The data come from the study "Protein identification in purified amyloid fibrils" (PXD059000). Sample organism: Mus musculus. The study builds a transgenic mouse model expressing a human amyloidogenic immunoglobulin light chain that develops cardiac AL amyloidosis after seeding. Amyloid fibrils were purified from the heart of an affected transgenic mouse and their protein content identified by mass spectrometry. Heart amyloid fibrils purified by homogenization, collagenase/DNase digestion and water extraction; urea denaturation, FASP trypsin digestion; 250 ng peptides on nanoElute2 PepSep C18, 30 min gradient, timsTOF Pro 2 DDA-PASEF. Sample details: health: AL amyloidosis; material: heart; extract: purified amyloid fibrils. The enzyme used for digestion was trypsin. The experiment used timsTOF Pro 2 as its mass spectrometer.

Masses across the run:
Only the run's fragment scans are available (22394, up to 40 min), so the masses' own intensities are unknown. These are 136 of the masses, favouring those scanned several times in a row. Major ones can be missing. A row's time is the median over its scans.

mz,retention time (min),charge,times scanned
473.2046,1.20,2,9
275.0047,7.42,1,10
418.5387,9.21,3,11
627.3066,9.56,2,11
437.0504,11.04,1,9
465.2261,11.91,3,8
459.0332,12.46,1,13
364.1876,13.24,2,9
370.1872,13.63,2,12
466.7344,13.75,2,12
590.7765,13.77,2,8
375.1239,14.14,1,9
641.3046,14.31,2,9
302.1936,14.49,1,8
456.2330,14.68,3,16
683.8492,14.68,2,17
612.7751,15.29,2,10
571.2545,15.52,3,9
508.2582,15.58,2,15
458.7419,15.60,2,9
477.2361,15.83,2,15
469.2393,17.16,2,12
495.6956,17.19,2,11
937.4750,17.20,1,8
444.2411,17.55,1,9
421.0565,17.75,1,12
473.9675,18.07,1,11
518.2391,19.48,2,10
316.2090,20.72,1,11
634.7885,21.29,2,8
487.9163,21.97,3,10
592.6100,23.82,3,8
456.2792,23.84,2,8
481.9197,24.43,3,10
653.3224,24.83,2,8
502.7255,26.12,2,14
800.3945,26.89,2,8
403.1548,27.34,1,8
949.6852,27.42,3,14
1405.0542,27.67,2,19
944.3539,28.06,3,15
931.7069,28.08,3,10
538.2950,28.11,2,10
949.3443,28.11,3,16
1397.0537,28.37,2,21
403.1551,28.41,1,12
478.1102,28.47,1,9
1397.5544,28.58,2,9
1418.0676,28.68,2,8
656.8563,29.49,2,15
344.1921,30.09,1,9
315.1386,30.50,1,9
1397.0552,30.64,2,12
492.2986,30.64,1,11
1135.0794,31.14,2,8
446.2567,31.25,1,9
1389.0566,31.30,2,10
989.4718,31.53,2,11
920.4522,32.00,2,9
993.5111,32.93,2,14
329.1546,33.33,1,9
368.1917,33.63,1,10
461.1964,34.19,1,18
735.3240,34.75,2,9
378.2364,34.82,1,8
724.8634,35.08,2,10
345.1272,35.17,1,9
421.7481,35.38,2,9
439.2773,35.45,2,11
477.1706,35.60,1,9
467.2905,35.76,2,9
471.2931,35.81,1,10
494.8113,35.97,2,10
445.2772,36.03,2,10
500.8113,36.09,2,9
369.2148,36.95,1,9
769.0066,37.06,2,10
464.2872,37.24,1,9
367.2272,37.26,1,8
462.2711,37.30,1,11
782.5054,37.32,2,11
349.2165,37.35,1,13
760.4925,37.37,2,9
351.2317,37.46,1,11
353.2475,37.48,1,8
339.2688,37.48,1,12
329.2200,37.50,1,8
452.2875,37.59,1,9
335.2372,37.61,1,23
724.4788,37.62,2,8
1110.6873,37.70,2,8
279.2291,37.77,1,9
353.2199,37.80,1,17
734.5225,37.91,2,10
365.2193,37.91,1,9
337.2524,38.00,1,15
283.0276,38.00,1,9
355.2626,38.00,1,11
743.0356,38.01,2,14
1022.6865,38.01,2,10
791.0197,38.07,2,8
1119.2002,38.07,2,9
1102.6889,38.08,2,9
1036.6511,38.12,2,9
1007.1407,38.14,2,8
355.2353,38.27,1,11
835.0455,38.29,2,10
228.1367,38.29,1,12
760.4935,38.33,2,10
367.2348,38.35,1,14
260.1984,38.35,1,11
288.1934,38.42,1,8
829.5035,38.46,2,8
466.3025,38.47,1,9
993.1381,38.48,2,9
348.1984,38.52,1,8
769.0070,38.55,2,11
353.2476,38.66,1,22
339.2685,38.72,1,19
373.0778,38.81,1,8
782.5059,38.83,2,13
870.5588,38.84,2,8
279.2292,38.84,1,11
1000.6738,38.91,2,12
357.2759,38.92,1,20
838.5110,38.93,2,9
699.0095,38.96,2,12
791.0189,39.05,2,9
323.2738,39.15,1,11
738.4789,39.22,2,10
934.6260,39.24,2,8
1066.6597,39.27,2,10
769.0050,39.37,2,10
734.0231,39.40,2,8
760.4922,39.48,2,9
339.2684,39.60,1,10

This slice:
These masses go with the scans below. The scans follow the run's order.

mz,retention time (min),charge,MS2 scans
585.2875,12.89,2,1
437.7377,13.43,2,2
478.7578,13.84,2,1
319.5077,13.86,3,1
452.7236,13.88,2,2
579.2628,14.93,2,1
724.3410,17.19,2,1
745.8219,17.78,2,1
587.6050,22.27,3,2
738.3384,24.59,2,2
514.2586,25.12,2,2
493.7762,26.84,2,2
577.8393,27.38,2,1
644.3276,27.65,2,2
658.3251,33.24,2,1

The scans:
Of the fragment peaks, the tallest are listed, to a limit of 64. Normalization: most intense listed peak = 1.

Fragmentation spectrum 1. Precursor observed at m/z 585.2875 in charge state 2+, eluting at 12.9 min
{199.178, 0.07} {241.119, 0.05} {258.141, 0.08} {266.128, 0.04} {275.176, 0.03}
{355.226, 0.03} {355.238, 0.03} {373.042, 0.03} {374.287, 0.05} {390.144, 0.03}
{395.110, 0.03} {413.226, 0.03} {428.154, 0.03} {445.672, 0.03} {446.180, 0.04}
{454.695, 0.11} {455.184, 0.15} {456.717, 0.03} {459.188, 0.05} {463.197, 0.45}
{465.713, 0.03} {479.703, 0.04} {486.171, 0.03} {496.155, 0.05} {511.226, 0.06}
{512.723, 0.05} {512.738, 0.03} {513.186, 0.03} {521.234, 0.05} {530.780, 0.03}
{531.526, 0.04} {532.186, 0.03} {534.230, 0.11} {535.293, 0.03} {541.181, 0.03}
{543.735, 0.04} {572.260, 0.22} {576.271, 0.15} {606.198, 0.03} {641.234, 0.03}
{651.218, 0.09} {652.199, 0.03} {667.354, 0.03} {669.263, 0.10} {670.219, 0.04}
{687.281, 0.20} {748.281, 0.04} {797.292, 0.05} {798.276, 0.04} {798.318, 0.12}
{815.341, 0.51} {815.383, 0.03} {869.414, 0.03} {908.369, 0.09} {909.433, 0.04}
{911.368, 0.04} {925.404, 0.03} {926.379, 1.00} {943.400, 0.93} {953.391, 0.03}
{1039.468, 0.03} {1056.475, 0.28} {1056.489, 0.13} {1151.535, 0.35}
Call: LLQQDC[+57.0215]HQK, probability 99%
Annotated peaks:
275.176  y2
572.260  y4
687.281  y5
815.341  y6
943.400  y7
1056.489  y8
355.238  b3
258.141  y2-NH3
798.318  y6-NH3
925.404  y7-H2O
926.379  y7-NH3
463.197  y7-H2O^2+
1039.468  y8-NH3
199.178  a2
532.186  int(QQDC[+57.0215])
541.181  int(QDC[+57.0215]H)

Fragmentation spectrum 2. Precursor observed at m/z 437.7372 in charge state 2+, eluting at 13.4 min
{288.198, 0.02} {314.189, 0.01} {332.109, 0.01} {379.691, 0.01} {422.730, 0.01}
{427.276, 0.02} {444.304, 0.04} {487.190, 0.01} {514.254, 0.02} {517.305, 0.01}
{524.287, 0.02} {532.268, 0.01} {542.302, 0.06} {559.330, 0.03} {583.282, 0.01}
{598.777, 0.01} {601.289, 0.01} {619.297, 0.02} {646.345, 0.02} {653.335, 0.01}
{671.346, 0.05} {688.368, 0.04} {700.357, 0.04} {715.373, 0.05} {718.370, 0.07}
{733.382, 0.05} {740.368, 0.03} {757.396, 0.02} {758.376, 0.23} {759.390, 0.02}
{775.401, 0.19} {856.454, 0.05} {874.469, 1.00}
Call: VSEDLRR, probability 99%
Annotated peaks:
444.304  y3
559.330  y4
688.368  y5
775.401  y6
700.357  b6
314.189  y2-NH3
427.276  y3-NH3
542.302  y4-NH3
671.346  y5-NH3
757.396  y6-H2O
758.376  y6-NH3
379.691  y6-NH3^2+
874.469  parent
332.109  int(SED)

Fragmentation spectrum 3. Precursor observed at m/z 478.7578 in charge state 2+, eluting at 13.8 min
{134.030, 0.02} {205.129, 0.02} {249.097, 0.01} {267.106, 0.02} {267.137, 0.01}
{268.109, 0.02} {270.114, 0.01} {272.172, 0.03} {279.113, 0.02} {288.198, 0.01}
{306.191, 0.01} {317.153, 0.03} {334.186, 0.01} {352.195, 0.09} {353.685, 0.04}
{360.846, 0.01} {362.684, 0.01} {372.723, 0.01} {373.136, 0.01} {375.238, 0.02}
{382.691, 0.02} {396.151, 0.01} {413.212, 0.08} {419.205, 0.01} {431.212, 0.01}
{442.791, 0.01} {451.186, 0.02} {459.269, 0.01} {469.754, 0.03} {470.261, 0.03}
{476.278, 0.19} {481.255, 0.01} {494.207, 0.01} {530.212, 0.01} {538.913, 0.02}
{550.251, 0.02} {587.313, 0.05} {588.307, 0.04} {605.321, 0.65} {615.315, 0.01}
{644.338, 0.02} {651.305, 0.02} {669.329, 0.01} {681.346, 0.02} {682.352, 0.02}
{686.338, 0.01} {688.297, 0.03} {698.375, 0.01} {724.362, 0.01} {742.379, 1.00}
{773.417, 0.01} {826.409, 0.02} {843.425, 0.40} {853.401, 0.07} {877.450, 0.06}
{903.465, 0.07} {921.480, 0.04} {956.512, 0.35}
Call: LTHETSIR, probability 99%
Annotated peaks:
288.198  y2
375.238  y3
476.278  y4
605.321  y5
742.379  y6
843.425  y7
352.195  b3
587.313  y5-H2O
724.362  y6-H2O
362.684  y6-H2O^2+
826.409  y7-NH3
413.212  y7-H2O^2+
334.186  b3-H2O
651.305  b6-H2O
469.754  parent-H2O^2+
956.512  parent
249.097  int(HE-H2O)
267.106  int(HE)
431.212  int(ETSI)

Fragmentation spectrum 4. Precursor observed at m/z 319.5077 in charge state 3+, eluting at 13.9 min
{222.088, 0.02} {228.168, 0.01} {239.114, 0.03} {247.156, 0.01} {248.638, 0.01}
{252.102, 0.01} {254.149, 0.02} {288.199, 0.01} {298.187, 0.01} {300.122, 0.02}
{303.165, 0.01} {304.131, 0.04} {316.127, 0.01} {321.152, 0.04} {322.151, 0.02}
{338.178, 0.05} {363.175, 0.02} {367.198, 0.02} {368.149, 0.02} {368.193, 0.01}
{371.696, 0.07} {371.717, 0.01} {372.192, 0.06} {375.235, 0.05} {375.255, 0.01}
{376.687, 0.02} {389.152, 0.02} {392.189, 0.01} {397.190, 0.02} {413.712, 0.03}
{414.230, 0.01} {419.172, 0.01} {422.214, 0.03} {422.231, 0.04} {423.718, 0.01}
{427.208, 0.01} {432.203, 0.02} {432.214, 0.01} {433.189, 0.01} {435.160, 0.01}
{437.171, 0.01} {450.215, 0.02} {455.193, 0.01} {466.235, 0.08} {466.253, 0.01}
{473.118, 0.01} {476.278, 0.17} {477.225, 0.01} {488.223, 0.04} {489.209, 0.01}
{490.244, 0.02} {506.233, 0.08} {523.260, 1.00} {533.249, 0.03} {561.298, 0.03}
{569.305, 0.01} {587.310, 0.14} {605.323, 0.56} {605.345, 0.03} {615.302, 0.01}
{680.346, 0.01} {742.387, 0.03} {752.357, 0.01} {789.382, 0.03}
The same neutral mass as scan 3, in a different charge state and at about the same time. Recurring here: scan 3's y2, y3, y4, y5 and y6.
Call: LTHETSIR, probability 99%
Annotated peaks:
288.199  y2
375.235  y3
476.278  y4
605.323  y5
303.165  y5^2+
742.387  y6
371.696  y6^2+
422.214  y7^2+
587.310  y5-H2O
413.712  y7-NH3^2+

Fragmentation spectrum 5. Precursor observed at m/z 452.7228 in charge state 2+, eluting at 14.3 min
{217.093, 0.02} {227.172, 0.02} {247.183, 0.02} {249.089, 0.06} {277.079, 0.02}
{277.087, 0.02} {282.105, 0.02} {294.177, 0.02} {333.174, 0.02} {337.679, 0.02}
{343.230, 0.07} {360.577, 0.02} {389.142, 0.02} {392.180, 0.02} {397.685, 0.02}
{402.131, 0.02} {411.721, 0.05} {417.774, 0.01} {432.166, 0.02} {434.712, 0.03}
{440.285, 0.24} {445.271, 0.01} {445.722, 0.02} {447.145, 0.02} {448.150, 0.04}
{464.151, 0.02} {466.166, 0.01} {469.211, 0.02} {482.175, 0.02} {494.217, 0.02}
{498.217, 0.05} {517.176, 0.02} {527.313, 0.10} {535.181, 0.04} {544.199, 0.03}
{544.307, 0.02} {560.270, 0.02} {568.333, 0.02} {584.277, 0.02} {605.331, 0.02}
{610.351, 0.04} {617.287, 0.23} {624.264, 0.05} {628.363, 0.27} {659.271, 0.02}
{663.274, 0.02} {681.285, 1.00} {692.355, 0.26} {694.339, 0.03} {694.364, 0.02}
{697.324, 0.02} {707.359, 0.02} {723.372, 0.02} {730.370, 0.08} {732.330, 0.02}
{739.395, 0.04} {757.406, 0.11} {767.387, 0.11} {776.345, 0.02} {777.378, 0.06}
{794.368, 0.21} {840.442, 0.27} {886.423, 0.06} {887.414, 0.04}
Call: M[+15.9949]ETSPPVK, probability 99%
Annotated peaks:
343.230  y3
440.285  y4
527.313  y5
628.363  y6
757.406  y7
277.087  b2
659.271  b6
610.351  y6-H2O
739.395  y7-H2O
498.217  b5-CH4SO
544.199  b5-H2O
694.339  b7-CH4SO
249.089  a2

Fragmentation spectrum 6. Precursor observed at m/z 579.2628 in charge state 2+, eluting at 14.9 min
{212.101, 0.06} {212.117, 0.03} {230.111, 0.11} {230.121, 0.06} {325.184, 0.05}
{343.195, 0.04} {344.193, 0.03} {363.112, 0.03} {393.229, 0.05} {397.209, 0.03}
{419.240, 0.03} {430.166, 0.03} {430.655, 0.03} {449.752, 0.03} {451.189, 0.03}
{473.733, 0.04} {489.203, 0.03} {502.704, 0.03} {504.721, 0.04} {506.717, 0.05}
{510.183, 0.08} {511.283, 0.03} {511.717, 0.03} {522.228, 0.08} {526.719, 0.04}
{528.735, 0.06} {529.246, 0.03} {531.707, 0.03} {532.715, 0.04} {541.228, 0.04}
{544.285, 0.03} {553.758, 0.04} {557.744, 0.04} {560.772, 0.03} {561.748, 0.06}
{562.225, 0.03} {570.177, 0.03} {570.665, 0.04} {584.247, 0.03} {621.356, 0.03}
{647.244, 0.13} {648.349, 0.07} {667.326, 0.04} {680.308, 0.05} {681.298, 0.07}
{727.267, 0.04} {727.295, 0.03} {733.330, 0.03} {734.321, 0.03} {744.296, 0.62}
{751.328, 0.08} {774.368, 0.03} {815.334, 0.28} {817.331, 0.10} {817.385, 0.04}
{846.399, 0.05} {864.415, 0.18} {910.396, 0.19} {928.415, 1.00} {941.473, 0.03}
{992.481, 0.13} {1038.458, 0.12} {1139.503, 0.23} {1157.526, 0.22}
Call: TQLAPHSEQM[+15.9949], probability 99%
Annotated peaks:
510.183  y4
647.244  y5
744.296  y6
815.334  y7
928.415  y8
528.735  y9^2+
230.111  b2
343.195  b3
511.283  b5
648.349  b6
864.415  b8
992.481  b9
727.267  y6-NH3
751.328  y7-CH4SO
910.396  y8-H2O
1038.458  y9-H2O
212.101  b2-H2O
325.184  b3-H2O
397.209  b4-NH3
846.399  b8-H2O
1157.526  parent
419.240  int(LAPH)
451.189  int(PHSE)

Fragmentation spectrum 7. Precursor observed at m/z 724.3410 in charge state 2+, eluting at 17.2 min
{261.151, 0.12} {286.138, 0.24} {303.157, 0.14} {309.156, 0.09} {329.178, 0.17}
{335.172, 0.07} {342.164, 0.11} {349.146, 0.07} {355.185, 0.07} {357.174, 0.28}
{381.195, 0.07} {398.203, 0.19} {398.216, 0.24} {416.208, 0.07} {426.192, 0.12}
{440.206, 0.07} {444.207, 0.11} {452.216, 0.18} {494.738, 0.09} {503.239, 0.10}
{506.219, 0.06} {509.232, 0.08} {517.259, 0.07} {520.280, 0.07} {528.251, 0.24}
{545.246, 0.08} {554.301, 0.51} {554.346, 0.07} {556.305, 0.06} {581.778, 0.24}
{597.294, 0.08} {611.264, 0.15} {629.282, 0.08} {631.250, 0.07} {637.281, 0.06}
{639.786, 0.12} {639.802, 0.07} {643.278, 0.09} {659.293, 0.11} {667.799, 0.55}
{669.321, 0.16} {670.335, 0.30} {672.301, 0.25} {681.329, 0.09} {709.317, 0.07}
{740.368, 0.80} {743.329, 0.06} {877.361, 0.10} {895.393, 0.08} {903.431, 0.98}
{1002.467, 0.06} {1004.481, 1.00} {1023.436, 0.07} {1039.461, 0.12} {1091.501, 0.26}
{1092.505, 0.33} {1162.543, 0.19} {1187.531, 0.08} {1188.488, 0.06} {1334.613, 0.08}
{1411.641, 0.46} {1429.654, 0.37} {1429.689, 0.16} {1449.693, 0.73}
Call: LGDASTYADGVHNK, probability 99%
Annotated peaks:
261.151  y2
398.216  y3
554.301  y5
669.321  y6
740.368  y7
903.431  y8
452.216  y8^2+
1004.481  y9
1091.501  y10
1162.543  y11
581.778  y11^2+
1334.613  y13
667.799  y13^2+
286.138  b3
357.174  b4
444.207  b5
545.246  b6
1187.531  b12
381.195  y3-NH3
659.293  y13-NH3^2+
426.192  b5-H2O
329.178  a4
517.259  a6
1092.505  y10 iso1

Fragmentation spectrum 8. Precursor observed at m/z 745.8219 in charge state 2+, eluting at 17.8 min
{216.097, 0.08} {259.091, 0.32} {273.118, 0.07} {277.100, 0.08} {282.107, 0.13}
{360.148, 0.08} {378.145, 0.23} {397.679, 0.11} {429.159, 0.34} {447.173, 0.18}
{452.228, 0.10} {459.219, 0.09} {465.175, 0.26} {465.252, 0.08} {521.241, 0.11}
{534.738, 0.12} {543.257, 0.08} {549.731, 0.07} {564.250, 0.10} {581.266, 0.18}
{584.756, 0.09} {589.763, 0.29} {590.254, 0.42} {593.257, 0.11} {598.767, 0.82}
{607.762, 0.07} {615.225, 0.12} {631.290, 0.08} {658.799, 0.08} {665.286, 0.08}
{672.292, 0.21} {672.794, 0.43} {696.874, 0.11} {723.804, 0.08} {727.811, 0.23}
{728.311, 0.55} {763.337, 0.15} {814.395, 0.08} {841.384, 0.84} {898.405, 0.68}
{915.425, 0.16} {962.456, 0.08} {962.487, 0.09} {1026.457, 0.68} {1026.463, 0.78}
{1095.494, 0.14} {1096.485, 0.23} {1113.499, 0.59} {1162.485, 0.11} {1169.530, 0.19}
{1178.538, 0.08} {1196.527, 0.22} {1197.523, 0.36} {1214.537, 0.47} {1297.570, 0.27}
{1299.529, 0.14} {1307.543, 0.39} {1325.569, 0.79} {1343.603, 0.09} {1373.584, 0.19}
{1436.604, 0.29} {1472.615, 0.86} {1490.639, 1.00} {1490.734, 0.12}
Call: NEVHTM[+15.9949]LGQSTEE, probability 99%
Annotated peaks:
277.100  y2
378.145  y3
465.175  y4
763.337  y7
581.266  b5
728.311  b6
841.384  b7
898.405  b8
1026.463  b9
1113.499  b10
1214.537  b11
1343.603  b12
672.292  b12^2+
259.091  y2-H2O
447.173  y4-H2O
564.250  b5-NH3
1095.494  b10-H2O
1096.485  b10-NH3
1196.527  b11-H2O
1197.523  b11-NH3
598.767  b11-H2O^2+
1325.569  b12-H2O
216.097  a2
1490.639  parent
273.118  int(GQS)

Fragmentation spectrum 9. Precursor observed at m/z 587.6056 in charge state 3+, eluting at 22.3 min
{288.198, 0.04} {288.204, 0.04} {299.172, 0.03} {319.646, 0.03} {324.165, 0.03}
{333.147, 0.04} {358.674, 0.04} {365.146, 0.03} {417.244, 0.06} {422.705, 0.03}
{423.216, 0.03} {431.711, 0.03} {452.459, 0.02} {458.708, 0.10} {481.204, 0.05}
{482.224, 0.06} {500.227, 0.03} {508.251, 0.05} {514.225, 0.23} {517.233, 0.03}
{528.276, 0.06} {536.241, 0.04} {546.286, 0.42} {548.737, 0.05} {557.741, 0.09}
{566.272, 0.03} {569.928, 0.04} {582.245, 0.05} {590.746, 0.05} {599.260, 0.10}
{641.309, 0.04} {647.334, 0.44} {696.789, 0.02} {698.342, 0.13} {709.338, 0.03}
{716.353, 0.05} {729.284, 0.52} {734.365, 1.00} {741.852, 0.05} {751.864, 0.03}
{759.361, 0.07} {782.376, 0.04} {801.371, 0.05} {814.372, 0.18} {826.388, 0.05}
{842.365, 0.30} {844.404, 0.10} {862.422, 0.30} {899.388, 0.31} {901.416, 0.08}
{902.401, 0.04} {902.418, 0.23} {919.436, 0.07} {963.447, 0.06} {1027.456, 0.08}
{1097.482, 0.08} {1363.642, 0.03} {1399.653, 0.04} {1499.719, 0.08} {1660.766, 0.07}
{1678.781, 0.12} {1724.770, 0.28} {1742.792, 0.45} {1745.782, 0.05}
Call: N[+0.9840]EVHTM[+15.9949]LGQSTEEIR, probability 90%
Annotated peaks:
288.204  y2
417.244  y3
546.286  y4
647.334  y5
324.165  y5^2+
734.365  y6
862.422  y7
431.711  y7^2+
919.436  y8
709.338  y12^2+
481.204  b4
582.245  b5
729.284  b6
365.146  b6^2+
842.365  b7
899.388  b8
1027.456  b9
514.225  b9^2+
557.741  b10^2+
528.276  y4-H2O
716.353  y6-H2O
844.404  y7-H2O
422.705  y7-H2O^2+
902.418  y8-NH3
508.251  y9-NH3^2+
1399.653  y12-H2O
1499.719  y13-NH3
963.447  b9-CH4SO
548.737  b10-H2O^2+
599.260  b11-H2O^2+
814.372  a7
566.272  parent-CH4SO^3+
299.172  int(LGQ)

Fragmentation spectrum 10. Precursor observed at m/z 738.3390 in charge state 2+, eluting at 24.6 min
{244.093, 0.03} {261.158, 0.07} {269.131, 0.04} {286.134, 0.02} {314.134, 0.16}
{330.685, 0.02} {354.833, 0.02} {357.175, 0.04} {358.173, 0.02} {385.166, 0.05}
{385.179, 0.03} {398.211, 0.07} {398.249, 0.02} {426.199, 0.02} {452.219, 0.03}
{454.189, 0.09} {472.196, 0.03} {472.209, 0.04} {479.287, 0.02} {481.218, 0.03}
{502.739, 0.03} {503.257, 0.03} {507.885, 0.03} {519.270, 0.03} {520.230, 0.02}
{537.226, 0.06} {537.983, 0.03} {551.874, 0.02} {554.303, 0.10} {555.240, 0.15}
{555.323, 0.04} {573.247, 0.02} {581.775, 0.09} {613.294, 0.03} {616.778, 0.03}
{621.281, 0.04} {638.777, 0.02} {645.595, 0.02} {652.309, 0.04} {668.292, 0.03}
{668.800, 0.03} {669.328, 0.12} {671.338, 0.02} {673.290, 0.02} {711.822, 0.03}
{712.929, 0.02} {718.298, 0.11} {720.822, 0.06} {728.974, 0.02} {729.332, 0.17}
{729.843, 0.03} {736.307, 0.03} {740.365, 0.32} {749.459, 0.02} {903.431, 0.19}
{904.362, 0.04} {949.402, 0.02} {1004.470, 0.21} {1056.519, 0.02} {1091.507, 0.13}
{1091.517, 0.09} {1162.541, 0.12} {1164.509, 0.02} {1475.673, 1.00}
Compared with scan 7, this peptide measures about 28.00 Da heavier. Recurring here: scan 7's y6, y7, y8, y8^2+, y9, y10, y11 and y11^2+. Shifted by that mass: scan 7's b3 to 314.134, b4 to 385.166, b5 to 472.209, b6 to 573.247.
Call: [+27.9949]-LGDASTYADGVHNK, probability 85%
Annotated peaks:
261.158  y2
398.211  y3
554.303  y5
669.328  y6
740.365  y7
903.431  y8
452.219  y8^2+
1004.470  y9
502.739  y9^2+
1091.507  y10
1162.541  y11
581.775  y11^2+
314.134  b3
385.166  b4
472.209  b5
573.247  b6
736.307  b7
652.309  y6-NH3
454.189  b5-H2O
555.240  b6-H2O
718.298  b7-H2O
904.362  b9-H2O
357.175  a4
729.332  parent-H2O^2+
1475.673  parent
244.093  int(GDA)

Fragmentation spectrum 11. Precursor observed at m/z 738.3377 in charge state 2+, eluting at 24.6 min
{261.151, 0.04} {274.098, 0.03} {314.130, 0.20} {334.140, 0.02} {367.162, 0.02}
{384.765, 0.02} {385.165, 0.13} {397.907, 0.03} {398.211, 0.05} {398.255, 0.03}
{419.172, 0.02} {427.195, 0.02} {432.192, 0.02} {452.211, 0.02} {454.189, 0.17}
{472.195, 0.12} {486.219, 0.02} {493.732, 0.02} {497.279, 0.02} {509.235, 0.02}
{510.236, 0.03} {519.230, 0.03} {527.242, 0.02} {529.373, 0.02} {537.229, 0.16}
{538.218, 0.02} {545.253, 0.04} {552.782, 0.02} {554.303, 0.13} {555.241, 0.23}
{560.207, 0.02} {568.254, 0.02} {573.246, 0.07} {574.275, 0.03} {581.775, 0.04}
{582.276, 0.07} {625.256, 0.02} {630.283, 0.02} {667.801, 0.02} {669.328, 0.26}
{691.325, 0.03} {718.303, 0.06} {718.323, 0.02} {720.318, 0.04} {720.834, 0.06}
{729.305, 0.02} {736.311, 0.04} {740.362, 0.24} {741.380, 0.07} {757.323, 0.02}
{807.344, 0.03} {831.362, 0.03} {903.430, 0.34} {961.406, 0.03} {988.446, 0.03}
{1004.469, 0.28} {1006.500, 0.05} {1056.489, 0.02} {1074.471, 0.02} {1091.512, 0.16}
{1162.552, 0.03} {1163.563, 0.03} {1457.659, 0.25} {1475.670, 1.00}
Same precursor as scan 10 and at about the same time. The peaks in common include that scan's y6, y7, y8, y8^2+, y9, y10, y11 and y11^2+.
Call: [+27.9949]-LGDASTYADGVHNK, probability 90%
Annotated peaks:
261.151  y2
398.211  y3
497.279  y4
554.303  y5
669.328  y6
740.362  y7
903.430  y8
452.211  y8^2+
1004.469  y9
1091.512  y10
1162.552  y11
581.775  y11^2+
667.801  y13^2+
314.130  b3
385.165  b4
472.195  b5
573.246  b6
736.311  b7
807.344  b8
493.732  y9-H2O^2+
1074.471  y10-NH3
630.283  y12-H2O^2+
367.162  b4-H2O
454.189  b5-H2O
555.241  b6-H2O
718.303  b7-H2O
961.406  b10-H2O
545.253  a6
1475.670  parent
1163.563  y11 iso1

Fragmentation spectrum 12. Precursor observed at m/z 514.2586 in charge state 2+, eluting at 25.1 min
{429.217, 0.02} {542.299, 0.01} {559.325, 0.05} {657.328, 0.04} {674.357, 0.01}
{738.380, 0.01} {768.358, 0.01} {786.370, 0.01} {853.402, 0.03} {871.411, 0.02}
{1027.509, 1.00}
Call: [-17.0265]-QLDELRDR, probability 80%; or [-17.0265]-QLEDLRDR, probability 5%
Annotated peaks for the first candidate:
559.325  y4
738.380  b6
853.402  b7
429.217  y3-NH3
542.299  y4-NH3
786.370  y6-NH3

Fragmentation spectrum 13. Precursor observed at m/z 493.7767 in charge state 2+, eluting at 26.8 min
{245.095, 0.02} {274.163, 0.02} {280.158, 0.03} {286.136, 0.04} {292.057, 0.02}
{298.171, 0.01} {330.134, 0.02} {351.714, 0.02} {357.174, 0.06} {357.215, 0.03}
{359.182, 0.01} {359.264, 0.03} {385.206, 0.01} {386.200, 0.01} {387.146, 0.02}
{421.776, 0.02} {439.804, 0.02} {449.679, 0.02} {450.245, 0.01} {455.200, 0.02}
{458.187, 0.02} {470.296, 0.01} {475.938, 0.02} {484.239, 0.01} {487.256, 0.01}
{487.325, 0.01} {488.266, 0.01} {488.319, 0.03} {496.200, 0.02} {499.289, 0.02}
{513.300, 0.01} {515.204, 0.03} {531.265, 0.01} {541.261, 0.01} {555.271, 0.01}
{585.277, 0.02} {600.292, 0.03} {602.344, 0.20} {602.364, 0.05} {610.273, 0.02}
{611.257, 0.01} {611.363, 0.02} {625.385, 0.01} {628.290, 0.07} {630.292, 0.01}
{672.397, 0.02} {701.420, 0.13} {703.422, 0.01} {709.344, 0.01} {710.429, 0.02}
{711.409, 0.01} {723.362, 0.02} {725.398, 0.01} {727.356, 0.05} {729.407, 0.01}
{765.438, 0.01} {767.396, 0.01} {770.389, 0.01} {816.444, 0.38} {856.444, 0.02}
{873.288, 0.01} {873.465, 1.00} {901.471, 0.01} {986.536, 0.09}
Call: LGDVDQLVK, probability 99%
Annotated peaks:
359.264  y3
487.325  y4
602.344  y5
701.420  y6
816.444  y7
873.465  y8
286.136  b3
385.206  b4
628.290  b6
470.296  y4-NH3
856.444  y8-NH3
610.273  b6-H2O
611.257  b6-NH3
723.362  b7-H2O
600.292  a6
357.174  int(DQL)
458.187  int(DVDQ)

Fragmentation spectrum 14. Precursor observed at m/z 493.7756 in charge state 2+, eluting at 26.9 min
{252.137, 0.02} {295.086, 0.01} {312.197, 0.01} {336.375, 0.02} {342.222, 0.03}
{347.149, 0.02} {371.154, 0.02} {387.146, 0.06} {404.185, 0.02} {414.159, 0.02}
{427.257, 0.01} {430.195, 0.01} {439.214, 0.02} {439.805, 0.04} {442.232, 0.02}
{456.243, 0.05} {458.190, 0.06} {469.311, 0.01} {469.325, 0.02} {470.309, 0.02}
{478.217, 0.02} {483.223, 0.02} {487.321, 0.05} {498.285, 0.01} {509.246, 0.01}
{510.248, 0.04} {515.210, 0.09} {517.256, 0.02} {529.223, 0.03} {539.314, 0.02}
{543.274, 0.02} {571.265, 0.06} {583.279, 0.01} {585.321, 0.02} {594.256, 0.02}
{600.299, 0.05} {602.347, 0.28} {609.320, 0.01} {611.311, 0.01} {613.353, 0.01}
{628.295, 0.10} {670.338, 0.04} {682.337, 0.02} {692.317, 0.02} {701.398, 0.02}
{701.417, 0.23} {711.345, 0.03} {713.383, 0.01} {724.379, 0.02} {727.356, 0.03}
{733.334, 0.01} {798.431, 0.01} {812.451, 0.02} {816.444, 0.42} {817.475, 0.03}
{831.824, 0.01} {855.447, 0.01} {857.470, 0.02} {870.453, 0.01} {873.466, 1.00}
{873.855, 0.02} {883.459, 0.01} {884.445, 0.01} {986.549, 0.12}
The same precursor as scan 13 and at about the same time. The peaks in common include that scan's b6, y4, y5, y6, y7 and y8.
Call: LGDVDQLVK, probability 99%
Annotated peaks:
487.321  y4
602.347  y5
701.417  y6
816.444  y7
873.466  y8
628.295  b6
469.311  y4-H2O
585.321  y5-NH3
798.431  y7-H2O
855.447  y8-H2O
600.299  a6
986.549  parent
456.243  int(VDQL)
458.190  int(DVDQ)

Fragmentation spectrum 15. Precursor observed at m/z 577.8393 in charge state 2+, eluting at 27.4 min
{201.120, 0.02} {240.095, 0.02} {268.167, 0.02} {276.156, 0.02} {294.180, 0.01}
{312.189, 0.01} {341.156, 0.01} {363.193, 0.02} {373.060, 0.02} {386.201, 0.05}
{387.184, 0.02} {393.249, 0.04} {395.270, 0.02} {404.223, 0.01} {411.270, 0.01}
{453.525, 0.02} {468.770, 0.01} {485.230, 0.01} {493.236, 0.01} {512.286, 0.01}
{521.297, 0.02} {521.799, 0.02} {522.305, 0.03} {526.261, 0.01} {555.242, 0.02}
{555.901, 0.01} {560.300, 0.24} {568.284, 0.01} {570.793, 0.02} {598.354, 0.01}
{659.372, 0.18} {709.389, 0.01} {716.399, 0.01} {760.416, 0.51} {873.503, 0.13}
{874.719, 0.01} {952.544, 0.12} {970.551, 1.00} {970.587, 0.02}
Call: LAPLTVGVQEK, probability 99%
Annotated peaks:
276.156  y2
560.300  y5
659.372  y6
760.416  y7
873.503  y8
970.551  y9
521.297  y10^2+
395.270  b4
386.201  y3-H2O
387.184  y3-NH3
952.544  y9-H2O
512.286  y10-H2O^2+
294.180  int(PLT-H2O)
312.189  int(PLT)
521.799  y10^2+ iso1

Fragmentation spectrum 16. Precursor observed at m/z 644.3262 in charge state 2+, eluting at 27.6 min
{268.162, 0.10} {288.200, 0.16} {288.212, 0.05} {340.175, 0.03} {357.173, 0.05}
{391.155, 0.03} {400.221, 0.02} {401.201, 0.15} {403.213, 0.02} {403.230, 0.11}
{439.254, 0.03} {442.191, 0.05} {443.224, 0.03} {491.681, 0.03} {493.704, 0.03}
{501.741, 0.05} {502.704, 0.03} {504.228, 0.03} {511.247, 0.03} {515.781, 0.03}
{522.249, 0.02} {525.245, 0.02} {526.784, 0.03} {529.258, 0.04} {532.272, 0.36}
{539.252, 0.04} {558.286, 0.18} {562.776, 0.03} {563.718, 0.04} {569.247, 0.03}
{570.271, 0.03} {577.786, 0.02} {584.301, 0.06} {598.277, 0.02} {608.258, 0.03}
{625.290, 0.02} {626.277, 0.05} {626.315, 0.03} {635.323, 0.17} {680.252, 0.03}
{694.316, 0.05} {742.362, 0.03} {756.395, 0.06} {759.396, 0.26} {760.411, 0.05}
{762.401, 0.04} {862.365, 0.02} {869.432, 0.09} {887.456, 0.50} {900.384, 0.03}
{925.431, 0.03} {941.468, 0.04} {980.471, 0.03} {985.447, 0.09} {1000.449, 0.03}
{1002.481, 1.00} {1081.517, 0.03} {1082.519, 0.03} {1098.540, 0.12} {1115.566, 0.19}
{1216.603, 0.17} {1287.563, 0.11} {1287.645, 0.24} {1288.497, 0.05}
Call: ATIDQNLEDLR, probability 99%
Annotated peaks:
288.200  y2
403.230  y3
532.272  y4
759.396  y6
887.456  y7
1002.481  y8
501.741  y8^2+
1115.566  y9
558.286  y9^2+
1216.603  y10
401.201  b4
529.258  b5
756.395  b7
1000.449  b9
742.362  y6-NH3
869.432  y7-H2O
985.447  y8-NH3
1098.540  y9-NH3
268.162  b3-H2O
511.247  b5-H2O
625.290  b6-H2O
626.277  b6-NH3
635.323  parent-H2O^2+
1287.645  parent
357.173  int(IDQ)

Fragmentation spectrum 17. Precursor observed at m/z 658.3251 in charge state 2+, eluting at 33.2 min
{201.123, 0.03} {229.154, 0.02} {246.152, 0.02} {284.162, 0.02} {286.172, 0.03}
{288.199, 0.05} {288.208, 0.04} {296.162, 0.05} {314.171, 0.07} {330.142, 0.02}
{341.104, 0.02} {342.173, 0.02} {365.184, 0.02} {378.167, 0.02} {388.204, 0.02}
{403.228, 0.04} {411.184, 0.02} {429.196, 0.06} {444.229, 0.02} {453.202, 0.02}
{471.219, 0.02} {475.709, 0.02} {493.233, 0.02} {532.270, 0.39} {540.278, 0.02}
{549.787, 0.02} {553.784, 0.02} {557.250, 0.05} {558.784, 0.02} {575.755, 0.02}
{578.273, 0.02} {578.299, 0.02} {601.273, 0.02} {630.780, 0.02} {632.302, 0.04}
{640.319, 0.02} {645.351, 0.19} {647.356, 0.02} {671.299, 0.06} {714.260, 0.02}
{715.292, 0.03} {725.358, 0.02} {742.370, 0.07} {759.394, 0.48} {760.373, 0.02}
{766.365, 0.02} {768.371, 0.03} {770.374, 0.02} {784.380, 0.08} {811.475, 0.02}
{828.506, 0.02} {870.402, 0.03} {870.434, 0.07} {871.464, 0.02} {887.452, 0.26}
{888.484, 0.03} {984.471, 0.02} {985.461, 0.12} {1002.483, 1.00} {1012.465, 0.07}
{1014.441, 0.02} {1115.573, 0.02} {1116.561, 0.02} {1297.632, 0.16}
Compared with scan 16, this peptide measures about 28.00 Da heavier. Recurring here: that scan's y2, y3, y4, y6, y7, y8 and y9. Shifted by that mass: scan 16's b4 to 429.196, b5 to 557.250, b7 to 784.380.
Call: [+27.9949]-ATIDQNLEDLR, probability 90%
Annotated peaks:
288.199  y2
403.228  y3
532.270  y4
645.351  y5
759.394  y6
887.452  y7
444.229  y7^2+
1002.483  y8
1115.573  y9
314.171  b3
429.196  b4
557.250  b5
671.299  b6
784.380  b7
742.370  y6-NH3
870.434  y7-NH3
984.471  y8-H2O
985.461  y8-NH3
493.233  y8-NH3^2+
296.162  b3-H2O
411.184  b4-H2O
766.365  b7-H2O
286.172  a3
471.219  int(IDQN)

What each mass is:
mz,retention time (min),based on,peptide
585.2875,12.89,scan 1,LLQQDC[+57.0215]HQK
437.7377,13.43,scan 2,VSEDLRR
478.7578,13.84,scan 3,LTHETSIR
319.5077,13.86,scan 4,LTHETSIR
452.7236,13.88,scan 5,M[+15.9949]ETSPPVK
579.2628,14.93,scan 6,TQLAPHSEQM[+15.9949]
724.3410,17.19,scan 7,LGDASTYADGVHNK
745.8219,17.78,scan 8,NEVHTM[+15.9949]LGQSTEE
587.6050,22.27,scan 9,N[+0.9840]EVHTM[+15.9949]LGQSTEEIR
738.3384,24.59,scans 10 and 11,[+27.9949]-LGDASTYADGVHNK
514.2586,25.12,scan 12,[-17.0265]-QLDELRDR (uncertain)
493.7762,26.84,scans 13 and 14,LGDVDQLVK
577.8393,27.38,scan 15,LAPLTVGVQEK
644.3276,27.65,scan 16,ATIDQNLEDLR
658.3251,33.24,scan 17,[+27.9949]-ATIDQNLEDLR